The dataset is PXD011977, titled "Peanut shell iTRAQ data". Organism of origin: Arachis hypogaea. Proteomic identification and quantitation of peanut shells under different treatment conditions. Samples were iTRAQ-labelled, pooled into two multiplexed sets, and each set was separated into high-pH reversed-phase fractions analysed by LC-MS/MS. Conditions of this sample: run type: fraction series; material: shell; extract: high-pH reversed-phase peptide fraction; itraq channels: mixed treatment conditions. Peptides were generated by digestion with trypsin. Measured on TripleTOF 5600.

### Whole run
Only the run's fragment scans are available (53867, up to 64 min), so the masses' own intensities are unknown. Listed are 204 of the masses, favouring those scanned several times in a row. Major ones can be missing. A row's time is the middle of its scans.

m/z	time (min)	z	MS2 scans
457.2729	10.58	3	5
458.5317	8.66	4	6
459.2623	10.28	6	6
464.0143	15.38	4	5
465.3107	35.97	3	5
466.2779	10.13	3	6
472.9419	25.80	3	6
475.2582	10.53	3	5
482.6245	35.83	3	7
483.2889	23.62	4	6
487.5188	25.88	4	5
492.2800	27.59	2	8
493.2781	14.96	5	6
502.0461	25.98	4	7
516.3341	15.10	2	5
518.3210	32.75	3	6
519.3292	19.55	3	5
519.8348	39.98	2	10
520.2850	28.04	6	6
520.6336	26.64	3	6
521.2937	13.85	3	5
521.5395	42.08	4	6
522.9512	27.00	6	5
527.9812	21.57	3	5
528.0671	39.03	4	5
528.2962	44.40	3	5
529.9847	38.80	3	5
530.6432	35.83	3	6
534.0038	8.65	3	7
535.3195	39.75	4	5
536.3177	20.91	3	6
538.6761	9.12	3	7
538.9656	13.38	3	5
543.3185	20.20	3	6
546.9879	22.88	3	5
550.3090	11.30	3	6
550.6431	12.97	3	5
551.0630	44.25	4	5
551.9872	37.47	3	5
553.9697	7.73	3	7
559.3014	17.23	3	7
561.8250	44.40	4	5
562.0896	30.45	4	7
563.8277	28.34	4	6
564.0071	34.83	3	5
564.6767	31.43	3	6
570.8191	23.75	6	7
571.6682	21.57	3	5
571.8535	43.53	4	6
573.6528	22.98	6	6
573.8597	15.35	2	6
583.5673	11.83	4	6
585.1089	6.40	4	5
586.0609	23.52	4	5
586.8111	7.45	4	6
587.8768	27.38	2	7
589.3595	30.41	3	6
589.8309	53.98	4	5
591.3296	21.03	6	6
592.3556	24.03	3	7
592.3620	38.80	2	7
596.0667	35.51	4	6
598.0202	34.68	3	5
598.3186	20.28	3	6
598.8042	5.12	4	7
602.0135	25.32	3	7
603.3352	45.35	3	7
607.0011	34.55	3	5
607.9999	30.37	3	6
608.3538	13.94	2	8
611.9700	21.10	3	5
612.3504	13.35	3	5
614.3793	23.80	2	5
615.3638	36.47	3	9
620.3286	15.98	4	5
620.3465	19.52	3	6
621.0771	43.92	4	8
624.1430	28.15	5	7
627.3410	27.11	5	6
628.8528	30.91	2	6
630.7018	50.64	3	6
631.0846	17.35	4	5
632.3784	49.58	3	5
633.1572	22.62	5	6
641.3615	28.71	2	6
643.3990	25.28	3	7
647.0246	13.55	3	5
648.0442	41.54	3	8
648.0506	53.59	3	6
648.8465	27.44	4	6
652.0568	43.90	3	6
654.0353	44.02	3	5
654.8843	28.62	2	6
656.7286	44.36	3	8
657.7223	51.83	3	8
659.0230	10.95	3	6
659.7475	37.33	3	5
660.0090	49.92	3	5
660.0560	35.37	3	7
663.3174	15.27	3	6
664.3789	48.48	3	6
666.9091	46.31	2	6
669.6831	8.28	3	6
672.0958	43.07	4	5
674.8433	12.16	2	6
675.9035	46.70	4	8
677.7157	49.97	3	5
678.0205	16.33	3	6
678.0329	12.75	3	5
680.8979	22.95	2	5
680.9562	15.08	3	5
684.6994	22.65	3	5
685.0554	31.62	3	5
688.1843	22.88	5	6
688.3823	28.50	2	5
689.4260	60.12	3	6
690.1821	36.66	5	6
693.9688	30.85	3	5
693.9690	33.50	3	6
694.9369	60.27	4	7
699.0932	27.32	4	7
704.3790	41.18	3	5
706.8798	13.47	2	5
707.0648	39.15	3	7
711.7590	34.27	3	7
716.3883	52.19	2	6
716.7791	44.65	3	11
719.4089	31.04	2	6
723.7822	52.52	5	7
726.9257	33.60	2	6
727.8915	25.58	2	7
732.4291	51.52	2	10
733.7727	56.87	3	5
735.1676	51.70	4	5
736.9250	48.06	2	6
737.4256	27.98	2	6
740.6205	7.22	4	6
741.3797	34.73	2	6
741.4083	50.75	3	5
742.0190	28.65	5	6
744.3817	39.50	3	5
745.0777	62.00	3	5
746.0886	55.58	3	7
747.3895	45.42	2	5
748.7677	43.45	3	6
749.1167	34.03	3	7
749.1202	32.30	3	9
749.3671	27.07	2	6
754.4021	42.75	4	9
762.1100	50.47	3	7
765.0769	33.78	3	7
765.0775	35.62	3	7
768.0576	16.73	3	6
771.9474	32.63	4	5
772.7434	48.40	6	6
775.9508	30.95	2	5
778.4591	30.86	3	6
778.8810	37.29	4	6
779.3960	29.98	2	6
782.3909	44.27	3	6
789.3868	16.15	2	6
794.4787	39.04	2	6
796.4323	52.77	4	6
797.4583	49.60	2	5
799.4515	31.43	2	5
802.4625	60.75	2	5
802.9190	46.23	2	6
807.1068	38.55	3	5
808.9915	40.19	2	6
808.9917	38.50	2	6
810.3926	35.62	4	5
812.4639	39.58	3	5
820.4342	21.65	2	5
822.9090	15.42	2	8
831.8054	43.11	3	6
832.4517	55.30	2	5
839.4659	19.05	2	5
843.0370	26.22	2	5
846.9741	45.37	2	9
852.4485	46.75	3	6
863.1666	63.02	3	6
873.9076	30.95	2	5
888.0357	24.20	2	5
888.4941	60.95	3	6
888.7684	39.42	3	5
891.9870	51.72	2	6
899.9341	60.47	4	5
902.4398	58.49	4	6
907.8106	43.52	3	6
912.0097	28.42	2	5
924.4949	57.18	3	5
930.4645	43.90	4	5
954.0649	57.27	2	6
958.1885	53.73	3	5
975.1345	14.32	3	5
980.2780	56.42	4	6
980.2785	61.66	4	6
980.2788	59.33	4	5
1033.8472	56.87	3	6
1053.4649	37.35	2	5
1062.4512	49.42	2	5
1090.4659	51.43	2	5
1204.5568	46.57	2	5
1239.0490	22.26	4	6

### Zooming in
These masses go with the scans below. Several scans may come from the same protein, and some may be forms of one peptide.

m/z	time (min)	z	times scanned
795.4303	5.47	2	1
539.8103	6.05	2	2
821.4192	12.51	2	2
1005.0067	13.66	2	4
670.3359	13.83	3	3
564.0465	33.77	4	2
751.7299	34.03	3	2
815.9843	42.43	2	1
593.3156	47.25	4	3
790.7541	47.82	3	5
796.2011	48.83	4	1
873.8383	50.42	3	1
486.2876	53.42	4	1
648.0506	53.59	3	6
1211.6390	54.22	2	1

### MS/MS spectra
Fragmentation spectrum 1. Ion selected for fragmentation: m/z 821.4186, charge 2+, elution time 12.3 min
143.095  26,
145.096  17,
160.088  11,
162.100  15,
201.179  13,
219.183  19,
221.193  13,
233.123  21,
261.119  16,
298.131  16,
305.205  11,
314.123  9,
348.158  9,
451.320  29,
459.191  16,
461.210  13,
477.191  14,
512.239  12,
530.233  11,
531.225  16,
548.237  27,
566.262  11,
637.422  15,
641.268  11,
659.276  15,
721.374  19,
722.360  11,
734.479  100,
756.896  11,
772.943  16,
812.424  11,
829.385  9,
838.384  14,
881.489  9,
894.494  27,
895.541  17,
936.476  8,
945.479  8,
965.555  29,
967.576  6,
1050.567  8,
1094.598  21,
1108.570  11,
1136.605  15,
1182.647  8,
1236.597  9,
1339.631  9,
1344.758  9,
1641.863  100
Top candidate: (ac)-SAPYSEAC(cam)PSVK(itraq8)
Reliability: high, 99%
Fragment ions: [(451.320, "y1"), (637.422, "y3"), (734.479, "y4"), (894.494, "y5"), (965.555, "y6"), (1094.598, "y7"), (721.374, "y10++"), (756.896, "y11++"), (461.210, "b4"), (548.237, "b5"), (530.233, "b5-H2O"), (659.276, "b6-H2O"), (812.424, "precursor-H2O++"), (348.158, "int PYS")]

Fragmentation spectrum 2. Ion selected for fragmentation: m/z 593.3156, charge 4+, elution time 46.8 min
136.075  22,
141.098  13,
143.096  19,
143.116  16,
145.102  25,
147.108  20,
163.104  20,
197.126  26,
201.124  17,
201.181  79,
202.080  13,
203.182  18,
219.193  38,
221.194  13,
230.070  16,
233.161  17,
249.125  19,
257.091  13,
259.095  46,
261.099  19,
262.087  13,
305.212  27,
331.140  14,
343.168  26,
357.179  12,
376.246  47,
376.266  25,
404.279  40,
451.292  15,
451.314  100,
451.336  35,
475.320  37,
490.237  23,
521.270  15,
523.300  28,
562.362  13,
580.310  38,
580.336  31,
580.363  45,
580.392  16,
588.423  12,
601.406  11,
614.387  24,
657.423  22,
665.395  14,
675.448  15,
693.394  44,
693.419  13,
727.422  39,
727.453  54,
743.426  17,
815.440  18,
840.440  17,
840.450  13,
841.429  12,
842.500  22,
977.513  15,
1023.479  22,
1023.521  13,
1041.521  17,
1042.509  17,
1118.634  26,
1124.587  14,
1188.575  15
Top candidate: (itraq8)-AM(ox)GIM(ox)NSFINDIFEK(itraq8)
Reliability: high, 99%
Fragment ions: [(451.314, "y1"), (580.363, "y2"), (727.422, "y3"), (376.246, "b1"), (580.310, "b3"), (693.394, "b4"), (840.440, "b5"), (1041.521, "b7"), (1188.575, "b8"), (977.513, "b7-CH4SO"), (1023.479, "b7-H2O"), (665.395, "a4"), (305.212, "cleaved tag")]

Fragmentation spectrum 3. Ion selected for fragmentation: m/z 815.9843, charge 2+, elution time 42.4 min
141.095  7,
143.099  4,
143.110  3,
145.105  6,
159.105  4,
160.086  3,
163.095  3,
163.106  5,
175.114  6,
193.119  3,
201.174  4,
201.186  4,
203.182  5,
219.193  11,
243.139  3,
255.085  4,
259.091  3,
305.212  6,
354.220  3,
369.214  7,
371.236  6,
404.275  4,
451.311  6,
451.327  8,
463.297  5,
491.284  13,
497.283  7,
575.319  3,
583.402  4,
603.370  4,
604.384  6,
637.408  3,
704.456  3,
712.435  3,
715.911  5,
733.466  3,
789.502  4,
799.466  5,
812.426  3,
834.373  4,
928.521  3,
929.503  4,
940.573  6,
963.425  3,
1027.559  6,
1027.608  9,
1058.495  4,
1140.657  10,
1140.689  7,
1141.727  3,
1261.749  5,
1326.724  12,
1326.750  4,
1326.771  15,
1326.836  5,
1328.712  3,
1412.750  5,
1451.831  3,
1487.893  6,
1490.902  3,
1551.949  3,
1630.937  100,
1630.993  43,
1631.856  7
Top candidate: (itraq8)-WLVESELVPVR
Reliability: fairly high, 90%
Fragment ions: [(371.236, "y3"), (583.402, "y5"), (712.435, "y6"), (799.466, "y7"), (928.521, "y8"), (1027.559, "y9"), (1140.657, "y10"), (491.284, "b1"), (604.384, "b2"), (354.220, "y3-NH3"), (463.297, "a1"), (1630.937, "precursor"), (305.212, "cleaved tag")]

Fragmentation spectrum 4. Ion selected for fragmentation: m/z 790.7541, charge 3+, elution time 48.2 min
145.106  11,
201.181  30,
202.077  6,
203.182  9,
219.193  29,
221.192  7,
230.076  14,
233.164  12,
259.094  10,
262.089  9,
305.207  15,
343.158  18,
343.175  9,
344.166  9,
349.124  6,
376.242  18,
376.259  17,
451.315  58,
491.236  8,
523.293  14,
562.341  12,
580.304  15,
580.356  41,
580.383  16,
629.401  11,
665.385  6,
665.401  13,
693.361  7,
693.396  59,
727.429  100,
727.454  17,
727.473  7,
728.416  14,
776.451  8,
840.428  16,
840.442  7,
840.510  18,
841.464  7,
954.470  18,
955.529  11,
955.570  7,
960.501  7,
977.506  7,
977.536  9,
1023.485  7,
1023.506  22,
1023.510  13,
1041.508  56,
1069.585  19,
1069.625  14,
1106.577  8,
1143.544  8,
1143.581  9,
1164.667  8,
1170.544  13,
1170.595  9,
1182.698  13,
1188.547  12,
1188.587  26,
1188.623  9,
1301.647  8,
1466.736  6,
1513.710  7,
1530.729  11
Same neutral mass as scan 2, in a different charge state. Shared peaks include scan 2's b3, b4, b5, b7, b8, y1, y2 and y3.
Top candidate: (itraq8)-AM(ox)GIM(ox)NSFINDIFEK(itraq8)
Reliability: high, 99%
Fragment ions: [(451.315, "y1"), (580.356, "y2"), (727.429, "y3"), (840.510, "y4"), (955.529, "y5"), (1069.585, "y6"), (523.293, "b2"), (580.304, "b3"), (693.396, "b4"), (840.428, "b5"), (954.470, "b6"), (1041.508, "b7"), (1188.587, "b8"), (1301.647, "b9"), (1530.729, "b11"), (562.341, "y2-H2O"), (1164.667, "y7-H2O"), (977.506, "b7-CH4SO"), (1023.485, "b7-H2O"), (1170.544, "b8-H2O"), (1466.736, "b11-CH4SO"), (1513.710, "b11-NH3"), (665.401, "a4"), (230.076, "int ND")]

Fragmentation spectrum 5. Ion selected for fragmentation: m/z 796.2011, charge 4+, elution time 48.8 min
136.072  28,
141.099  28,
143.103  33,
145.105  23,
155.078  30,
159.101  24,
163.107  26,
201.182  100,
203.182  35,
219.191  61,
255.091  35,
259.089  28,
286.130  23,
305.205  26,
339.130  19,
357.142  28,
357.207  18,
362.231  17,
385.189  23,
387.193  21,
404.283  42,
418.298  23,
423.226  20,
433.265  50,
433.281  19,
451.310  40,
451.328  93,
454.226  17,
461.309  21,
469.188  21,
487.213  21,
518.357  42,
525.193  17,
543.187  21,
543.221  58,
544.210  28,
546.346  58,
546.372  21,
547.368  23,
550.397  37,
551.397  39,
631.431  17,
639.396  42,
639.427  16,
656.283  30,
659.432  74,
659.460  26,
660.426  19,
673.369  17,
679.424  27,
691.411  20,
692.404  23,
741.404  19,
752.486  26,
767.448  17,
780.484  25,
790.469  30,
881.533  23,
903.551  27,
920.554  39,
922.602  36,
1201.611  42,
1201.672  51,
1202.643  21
Top candidate: (itraq8)-GAILPGSDADIIILNPNSSFEISTK(itraq8) via the M+1 peak
Reliability: medium, 65%
Alternatives: (itraq8)-GAILPGSDADIIILNPN(deam)SSFEISTK(itraq8) [very low, 15%]; (itraq8)-GAILPGSDADIIILN(deam)PNSSFEISTK(itraq8) [very low, 10%]
The extra dalton could be deamidation or an isotope peak.
Fragment ions (top candidate): [(451.310, "y1"), (639.396, "y3"), (752.486, "y4"), (881.533, "y5"), (1202.643, "y8"), (362.231, "b1"), (433.265, "b2"), (546.346, "b3"), (659.432, "b4"), (1201.611, "b10"), (518.357, "a3")]

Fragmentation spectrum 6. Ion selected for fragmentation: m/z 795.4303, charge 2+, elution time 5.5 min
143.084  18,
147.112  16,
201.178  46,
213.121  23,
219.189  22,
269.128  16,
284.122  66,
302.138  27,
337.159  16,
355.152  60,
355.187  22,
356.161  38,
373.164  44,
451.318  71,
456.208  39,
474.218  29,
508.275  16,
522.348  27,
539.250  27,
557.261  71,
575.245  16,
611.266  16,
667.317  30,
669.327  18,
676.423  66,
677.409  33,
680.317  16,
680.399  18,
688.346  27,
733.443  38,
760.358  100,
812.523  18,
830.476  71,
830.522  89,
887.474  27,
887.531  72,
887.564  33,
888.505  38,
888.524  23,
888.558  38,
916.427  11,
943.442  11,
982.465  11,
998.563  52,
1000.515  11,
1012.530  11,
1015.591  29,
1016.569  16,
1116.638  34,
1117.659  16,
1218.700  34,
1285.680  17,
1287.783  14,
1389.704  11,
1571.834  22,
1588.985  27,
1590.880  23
Top candidate: (ac)-ASTATTQGPGPGAK(itraq8)
Reliability: high, 99%
Fragment ions: [(451.318, "y1"), (522.348, "y2"), (676.423, "y4"), (733.443, "y5"), (887.531, "y7"), (1015.591, "y8"), (1116.638, "y9"), (302.138, "b3"), (474.218, "b5"), (760.358, "b8"), (998.563, "y8-NH3"), (284.122, "b3-H2O"), (456.208, "b5-H2O"), (557.261, "b6-H2O")]

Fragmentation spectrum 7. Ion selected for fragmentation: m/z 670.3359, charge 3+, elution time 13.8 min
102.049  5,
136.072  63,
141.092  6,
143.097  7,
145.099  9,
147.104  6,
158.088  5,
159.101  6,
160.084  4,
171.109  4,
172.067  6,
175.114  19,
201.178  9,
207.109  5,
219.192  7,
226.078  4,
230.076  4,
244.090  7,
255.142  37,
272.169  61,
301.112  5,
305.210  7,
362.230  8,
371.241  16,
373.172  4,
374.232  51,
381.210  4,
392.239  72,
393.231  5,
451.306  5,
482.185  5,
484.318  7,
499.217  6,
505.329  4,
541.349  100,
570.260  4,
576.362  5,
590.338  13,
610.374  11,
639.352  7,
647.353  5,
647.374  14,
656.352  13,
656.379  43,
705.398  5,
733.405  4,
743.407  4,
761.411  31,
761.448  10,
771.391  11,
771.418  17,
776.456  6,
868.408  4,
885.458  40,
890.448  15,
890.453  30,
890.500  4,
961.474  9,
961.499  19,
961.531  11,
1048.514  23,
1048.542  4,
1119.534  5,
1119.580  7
Top candidate: (itraq8)-SPTGNEAYNDN(deam)GLVPR
Reliability: high, 99%
Fragment ions: [(272.169, "y2"), (371.241, "y3"), (484.318, "y4"), (541.349, "y5"), (656.379, "y6"), (771.391, "y7"), (885.458, "y8"), (1048.514, "y9"), (1119.534, "y10"), (392.239, "b1"), (590.338, "b3"), (647.374, "b4"), (761.411, "b5"), (890.453, "b6"), (961.499, "b7"), (255.142, "y2-NH3"), (639.352, "y6-NH3"), (868.408, "y8-NH3"), (743.407, "b5-H2O"), (230.076, "int ND"), (499.217, "int PTGNE")]

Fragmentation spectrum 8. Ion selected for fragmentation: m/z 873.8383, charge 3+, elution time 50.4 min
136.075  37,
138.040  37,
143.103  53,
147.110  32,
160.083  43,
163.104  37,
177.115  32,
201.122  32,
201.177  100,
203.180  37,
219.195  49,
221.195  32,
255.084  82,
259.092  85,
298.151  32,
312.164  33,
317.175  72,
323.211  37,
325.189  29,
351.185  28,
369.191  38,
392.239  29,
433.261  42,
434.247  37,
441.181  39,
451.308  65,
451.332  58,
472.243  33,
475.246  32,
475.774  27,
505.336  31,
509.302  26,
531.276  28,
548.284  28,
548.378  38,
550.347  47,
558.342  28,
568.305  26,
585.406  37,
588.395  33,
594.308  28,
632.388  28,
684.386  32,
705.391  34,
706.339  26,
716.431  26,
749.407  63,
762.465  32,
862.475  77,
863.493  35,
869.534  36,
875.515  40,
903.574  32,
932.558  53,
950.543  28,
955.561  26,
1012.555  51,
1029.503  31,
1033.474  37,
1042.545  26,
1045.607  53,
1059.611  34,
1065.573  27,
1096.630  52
Top candidate: unknown

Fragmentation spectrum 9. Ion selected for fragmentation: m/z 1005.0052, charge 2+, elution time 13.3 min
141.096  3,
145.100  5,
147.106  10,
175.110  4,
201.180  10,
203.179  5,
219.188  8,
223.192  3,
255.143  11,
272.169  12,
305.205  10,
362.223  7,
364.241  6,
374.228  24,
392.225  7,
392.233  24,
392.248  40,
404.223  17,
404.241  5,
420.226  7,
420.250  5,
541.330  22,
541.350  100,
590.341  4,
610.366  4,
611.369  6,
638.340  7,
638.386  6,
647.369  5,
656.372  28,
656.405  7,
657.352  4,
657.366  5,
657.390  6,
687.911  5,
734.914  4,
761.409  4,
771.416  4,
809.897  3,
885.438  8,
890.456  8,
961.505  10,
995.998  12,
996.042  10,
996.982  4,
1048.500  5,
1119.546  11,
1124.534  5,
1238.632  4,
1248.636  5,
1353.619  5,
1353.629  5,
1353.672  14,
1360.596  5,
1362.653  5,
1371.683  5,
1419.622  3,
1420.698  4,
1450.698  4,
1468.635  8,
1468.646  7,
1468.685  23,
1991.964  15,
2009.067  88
Same neutral mass as scan 7, at another charge. The peaks in common include scan 7's b6, b7, y2, y5, y6, y8, y9 and y10.
Top candidate: (itraq8)-SPTGNEAYNDN(deam)GLVPR
Reliability: high, 99%
Fragment ions: [(272.169, "y2"), (541.350, "y5"), (656.372, "y6"), (885.438, "y8"), (1048.500, "y9"), (1119.546, "y10"), (1362.653, "y12"), (1419.622, "y13"), (392.248, "b1"), (590.341, "b3"), (647.369, "b4"), (761.409, "b5"), (890.456, "b6"), (961.505, "b7"), (1124.534, "b8"), (1353.619, "b10"), (1468.646, "b11"), (255.143, "y2-NH3"), (995.998, "precursor-H2O++")]

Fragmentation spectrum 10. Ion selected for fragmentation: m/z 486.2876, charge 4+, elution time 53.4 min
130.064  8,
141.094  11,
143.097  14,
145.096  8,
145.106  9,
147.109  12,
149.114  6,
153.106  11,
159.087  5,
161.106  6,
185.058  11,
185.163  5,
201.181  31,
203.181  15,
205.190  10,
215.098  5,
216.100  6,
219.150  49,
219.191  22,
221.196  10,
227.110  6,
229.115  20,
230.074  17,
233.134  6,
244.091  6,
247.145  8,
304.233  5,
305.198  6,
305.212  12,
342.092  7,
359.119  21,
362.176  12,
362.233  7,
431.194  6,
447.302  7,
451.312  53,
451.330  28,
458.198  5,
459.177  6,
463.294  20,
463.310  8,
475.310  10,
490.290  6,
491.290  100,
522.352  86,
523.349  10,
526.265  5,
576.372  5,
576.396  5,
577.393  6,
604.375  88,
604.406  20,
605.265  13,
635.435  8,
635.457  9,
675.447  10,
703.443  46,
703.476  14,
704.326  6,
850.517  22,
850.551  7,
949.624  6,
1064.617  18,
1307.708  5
Top candidate: (itraq8)-WIVFVDNEIAK(itraq8)
Reliability: high, 99%
Fragment ions: [(451.312, "y1"), (522.352, "y2"), (635.435, "y3"), (491.290, "b1"), (604.375, "b2"), (703.443, "b3"), (850.517, "b4"), (1064.617, "b6"), (1307.708, "b8"), (463.294, "a1"), (576.372, "a2"), (675.447, "a3"), (219.150, "int VF-CO"), (230.074, "int DN"), (244.091, "int NE"), (247.145, "int VF"), (359.119, "int DNE"), (305.212, "cleaved tag")]

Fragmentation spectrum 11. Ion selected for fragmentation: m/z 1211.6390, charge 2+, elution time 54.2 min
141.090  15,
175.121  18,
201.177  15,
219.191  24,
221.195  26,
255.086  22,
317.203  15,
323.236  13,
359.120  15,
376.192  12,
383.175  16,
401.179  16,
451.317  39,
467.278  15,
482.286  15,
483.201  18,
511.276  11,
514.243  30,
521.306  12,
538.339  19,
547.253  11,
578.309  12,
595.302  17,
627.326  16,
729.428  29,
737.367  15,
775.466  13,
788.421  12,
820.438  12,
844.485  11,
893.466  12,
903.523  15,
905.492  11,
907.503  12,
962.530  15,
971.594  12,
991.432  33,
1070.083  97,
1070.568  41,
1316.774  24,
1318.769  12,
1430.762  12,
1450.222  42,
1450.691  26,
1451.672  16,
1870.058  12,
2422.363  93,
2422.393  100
Top candidate: no peptide assigned

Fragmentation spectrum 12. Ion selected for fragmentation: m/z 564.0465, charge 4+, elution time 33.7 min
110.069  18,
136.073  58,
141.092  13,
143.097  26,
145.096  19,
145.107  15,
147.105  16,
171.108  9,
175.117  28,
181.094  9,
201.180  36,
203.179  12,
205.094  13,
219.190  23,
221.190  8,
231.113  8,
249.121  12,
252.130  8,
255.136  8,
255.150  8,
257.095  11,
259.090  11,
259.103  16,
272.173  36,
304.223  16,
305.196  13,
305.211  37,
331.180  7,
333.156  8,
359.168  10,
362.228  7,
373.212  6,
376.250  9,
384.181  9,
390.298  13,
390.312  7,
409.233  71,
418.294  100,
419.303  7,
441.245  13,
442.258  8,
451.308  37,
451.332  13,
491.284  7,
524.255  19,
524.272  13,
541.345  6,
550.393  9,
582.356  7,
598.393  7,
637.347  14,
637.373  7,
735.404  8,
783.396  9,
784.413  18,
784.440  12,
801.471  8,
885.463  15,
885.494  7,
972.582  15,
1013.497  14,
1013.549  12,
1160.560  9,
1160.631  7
Top candidate: (itraq8)-IPTANYEFGATFIDHPR
Reliability: high, 99%
Fragment ions: [(175.117, "y1"), (272.173, "y2"), (409.233, "y3"), (524.255, "y4"), (637.347, "y5"), (784.413, "y6"), (885.463, "y7"), (1013.497, "y9"), (418.294, "b1"), (801.471, "b5"), (255.150, "y2-NH3"), (598.393, "b3-H2O"), (784.440, "b5-NH3"), (390.298, "a1"), (110.069, "H immonium"), (305.211, "cleaved tag")]

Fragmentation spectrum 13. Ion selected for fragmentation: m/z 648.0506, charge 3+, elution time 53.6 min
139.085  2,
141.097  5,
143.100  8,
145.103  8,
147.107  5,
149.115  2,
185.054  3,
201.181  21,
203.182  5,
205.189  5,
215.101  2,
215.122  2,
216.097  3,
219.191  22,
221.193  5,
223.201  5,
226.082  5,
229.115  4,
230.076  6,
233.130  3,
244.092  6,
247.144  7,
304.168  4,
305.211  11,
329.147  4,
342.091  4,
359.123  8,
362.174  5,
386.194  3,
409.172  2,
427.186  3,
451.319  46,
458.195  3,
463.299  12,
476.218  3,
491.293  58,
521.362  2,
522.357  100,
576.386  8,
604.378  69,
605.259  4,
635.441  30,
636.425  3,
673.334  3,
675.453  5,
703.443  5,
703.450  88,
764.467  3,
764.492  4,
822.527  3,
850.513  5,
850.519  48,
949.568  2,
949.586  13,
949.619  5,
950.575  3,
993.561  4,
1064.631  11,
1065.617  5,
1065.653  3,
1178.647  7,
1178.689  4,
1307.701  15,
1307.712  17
The same neutral mass as scan 10, at another charge and at about the same time. Recurring here: scan 10's b1, b2, b3, b4, b8, y1, y2 and y3.
Top candidate: (itraq8)-WIVFVDNEIAK(itraq8)
Reliability: high, 99%
Fragment ions: [(451.319, "y1"), (522.357, "y2"), (635.441, "y3"), (764.492, "y4"), (993.561, "y6"), (491.293, "b1"), (604.378, "b2"), (703.443, "b3"), (850.513, "b4"), (949.586, "b5"), (1178.647, "b7"), (1307.701, "b8"), (463.299, "a1"), (576.386, "a2"), (675.453, "a3"), (216.097, "int NE-CO"), (226.082, "int NE-H2O"), (230.076, "int DN"), (244.092, "int NE"), (247.144, "int VF"), (329.147, "int VDN"), (359.123, "int DNE"), (362.174, "int FVD"), (476.218, "int FVDN")]

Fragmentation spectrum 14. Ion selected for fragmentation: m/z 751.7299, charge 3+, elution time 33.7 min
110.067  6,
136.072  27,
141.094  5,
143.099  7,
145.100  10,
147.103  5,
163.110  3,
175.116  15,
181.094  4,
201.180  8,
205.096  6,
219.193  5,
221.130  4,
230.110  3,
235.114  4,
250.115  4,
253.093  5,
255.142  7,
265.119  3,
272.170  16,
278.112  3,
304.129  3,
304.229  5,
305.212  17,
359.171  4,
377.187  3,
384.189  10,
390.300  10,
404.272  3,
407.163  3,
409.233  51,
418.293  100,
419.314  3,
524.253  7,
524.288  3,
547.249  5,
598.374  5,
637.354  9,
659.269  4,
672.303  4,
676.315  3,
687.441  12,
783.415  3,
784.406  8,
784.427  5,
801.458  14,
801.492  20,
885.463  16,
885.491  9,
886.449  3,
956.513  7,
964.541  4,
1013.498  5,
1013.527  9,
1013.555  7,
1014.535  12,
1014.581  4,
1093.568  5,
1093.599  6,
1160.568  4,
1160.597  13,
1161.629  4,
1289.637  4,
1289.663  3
The same neutral mass as scan 12, at another charge and at about the same time. Recurring here: that scan's b1, y1, y2, y3, y4, y5, y6 and y7.
Top candidate: (itraq8)-IPTANYEFGATFIDHPR
Reliability: high, 99%
Fragment ions: [(175.116, "y1"), (272.170, "y2"), (409.233, "y3"), (524.253, "y4"), (637.354, "y5"), (784.406, "y6"), (885.463, "y7"), (956.513, "y8"), (1013.527, "y9"), (1160.597, "y10"), (1289.637, "y11"), (418.293, "b1"), (687.441, "b4"), (801.492, "b5"), (964.541, "b6"), (1093.568, "b7"), (255.142, "y2-NH3"), (384.189, "y6-NH3++"), (390.300, "a1"), (253.093, "int DH"), (305.212, "cleaved tag")]

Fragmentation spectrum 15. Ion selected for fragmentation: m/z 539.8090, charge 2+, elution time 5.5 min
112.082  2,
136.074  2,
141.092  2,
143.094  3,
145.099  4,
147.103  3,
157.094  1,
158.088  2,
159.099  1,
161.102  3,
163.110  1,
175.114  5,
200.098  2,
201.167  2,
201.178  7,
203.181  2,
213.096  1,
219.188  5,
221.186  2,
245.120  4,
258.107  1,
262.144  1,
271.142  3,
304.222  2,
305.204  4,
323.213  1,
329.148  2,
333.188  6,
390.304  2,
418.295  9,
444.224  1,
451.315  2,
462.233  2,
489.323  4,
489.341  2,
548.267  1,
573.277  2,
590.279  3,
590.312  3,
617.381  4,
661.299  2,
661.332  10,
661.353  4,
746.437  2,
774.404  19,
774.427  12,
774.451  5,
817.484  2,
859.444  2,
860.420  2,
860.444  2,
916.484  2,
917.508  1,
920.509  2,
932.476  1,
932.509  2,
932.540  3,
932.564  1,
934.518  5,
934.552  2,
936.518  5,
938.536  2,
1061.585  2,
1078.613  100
Top candidate: (itraq8)-LAQEASR
Reliability: high, 99%
Fragment ions: [(333.188, "y3"), (462.233, "y4"), (590.279, "y5"), (661.332, "y6"), (418.295, "b1"), (489.341, "b2"), (617.381, "b3"), (746.437, "b4"), (817.484, "b5"), (245.120, "y2-NH3"), (444.224, "y4-H2O"), (390.304, "a1"), (1078.613, "precursor")]

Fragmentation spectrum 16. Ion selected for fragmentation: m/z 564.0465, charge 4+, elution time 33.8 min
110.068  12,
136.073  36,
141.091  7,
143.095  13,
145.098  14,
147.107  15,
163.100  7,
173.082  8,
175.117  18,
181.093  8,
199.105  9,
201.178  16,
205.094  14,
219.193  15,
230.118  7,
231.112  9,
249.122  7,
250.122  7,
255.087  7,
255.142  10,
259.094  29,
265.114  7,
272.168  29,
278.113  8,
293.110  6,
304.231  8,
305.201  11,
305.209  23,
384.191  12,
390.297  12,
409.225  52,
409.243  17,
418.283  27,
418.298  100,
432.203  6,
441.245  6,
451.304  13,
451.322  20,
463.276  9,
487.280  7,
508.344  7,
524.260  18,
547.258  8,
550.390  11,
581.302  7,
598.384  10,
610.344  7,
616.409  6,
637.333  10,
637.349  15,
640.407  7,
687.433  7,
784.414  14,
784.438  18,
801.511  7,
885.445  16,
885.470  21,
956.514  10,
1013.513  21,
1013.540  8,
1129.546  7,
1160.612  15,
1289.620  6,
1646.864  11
The same precursor as scan 12 and at about the same time. Shared peaks include scan 12's y1, y2, y3, y4, y5, y6, y7 and y9.
Top candidate: (itraq8)-IPTANYEFGATFIDHPR
Reliability: high, 99%
Fragment ions: [(175.117, "y1"), (272.168, "y2"), (409.225, "y3"), (524.260, "y4"), (637.349, "y5"), (784.414, "y6"), (885.470, "y7"), (1013.513, "y9"), (1289.620, "y11"), (418.298, "b1"), (616.409, "b3"), (687.433, "b4"), (255.142, "y2-NH3"), (384.191, "y6-NH3++"), (598.384, "b3-H2O"), (784.438, "b5-NH3"), (390.297, "a1"), (231.112, "int TF-H2O"), (249.122, "int TF"), (278.113, "int NY"), (136.073, "Y immonium")]

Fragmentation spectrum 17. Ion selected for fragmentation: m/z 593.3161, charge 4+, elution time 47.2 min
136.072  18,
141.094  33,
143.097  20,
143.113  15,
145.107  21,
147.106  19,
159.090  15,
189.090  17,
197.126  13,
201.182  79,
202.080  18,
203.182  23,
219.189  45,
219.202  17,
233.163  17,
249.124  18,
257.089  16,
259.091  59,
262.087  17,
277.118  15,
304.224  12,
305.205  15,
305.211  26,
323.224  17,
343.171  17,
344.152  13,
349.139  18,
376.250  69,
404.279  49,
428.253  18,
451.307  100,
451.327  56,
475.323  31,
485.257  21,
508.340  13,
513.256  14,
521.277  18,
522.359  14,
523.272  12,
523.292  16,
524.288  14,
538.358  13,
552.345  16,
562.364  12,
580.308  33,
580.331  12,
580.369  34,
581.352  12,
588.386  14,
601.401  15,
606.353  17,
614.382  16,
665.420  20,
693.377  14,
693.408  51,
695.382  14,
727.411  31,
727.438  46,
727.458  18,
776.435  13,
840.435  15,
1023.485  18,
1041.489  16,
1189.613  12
Same precursor as scan 2 and at about the same time. The peaks in common include scan 2's b1, b3, b4, b5, y2 and y3.
Top candidate: (itraq8)-AM(ox)GIM(ox)NSFINDIFEK(itraq8)
Reliability: high, 99%
Fragment ions: [(451.327, "y1"), (580.369, "y2"), (727.438, "y3"), (376.250, "b1"), (523.292, "b2"), (580.308, "b3"), (693.377, "b4"), (840.435, "b5"), (1041.489, "b7"), (562.364, "y2-H2O"), (776.435, "b5-CH4SO"), (1023.485, "b7-H2O")]

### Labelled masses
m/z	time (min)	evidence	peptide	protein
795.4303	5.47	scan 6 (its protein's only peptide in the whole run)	(ac)-ASTATTQGPGPGAK(itraq8)	Cleavage and polyadenylation specificity factor subunit 3-I (A0A445CC43) (rests on one peptide)
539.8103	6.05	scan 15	(itraq8)-LAQEASR	Histone H2B (A0A445ESG0)
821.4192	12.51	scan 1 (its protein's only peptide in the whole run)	(ac)-SAPYSEAC(cam)PSVK(itraq8)	Coatomer subunit zeta (A0A444ZDH8) (rests on one peptide)
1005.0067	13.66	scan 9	(itraq8)-SPTGNEAYNDN(deam)GLVPR	Histone H2B (A0A445ESG0)
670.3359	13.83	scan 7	(itraq8)-SPTGNEAYNDN(deam)GLVPR	Histone H2B (A0A445ESG0)
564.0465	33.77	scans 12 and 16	(itraq8)-IPTANYEFGATFIDHPR	THO complex subunit 2 (A0A445DNG8)
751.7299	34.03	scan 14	(itraq8)-IPTANYEFGATFIDHPR	THO complex subunit 2 (A0A445DNG8)
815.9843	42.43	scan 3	(itraq8)-WLVESELVPVR	THO complex subunit 2 (A0A445DNG8)
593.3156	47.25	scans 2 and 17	(itraq8)-AM(ox)GIM(ox)NSFINDIFEK(itraq8)	Histone H2B (A0A445ESG0)
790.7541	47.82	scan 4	(itraq8)-AM(ox)GIM(ox)NSFINDIFEK(itraq8)	Histone H2B (A0A445ESG0)
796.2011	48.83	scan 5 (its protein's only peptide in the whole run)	(itraq8)-GAILPGSDADIIILNPNSSFEISTK(itraq8) via the M+1 peak (uncertain)	dihydropyrimidinase (A0A445C471) (rests on one peptide)
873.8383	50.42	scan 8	not assigned	-
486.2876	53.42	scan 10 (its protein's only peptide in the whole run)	(itraq8)-WIVFVDNEIAK(itraq8)	Uncharacterized protein (A0A444YYD4) (rests on one peptide)
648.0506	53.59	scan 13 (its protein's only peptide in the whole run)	(itraq8)-WIVFVDNEIAK(itraq8)	Uncharacterized protein (A0A444YYD4) (rests on one peptide)
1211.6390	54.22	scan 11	not assigned	-

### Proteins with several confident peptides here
- Scans 2, 4, 7, 9, 15 and 17: 3 peptides of Histone H2B (Ahy_A01g003225, A0A445ESG0). These scans cover residues 79-100 and 308-323 of its 344 residues.
- Scans 3, 12, 14 and 16: 2 peptides of THO complex subunit 2 (Ahy_A03g010777, A0A445DNG8). These scans cover residues 104-114 and 1936-1952 of its 2549 residues.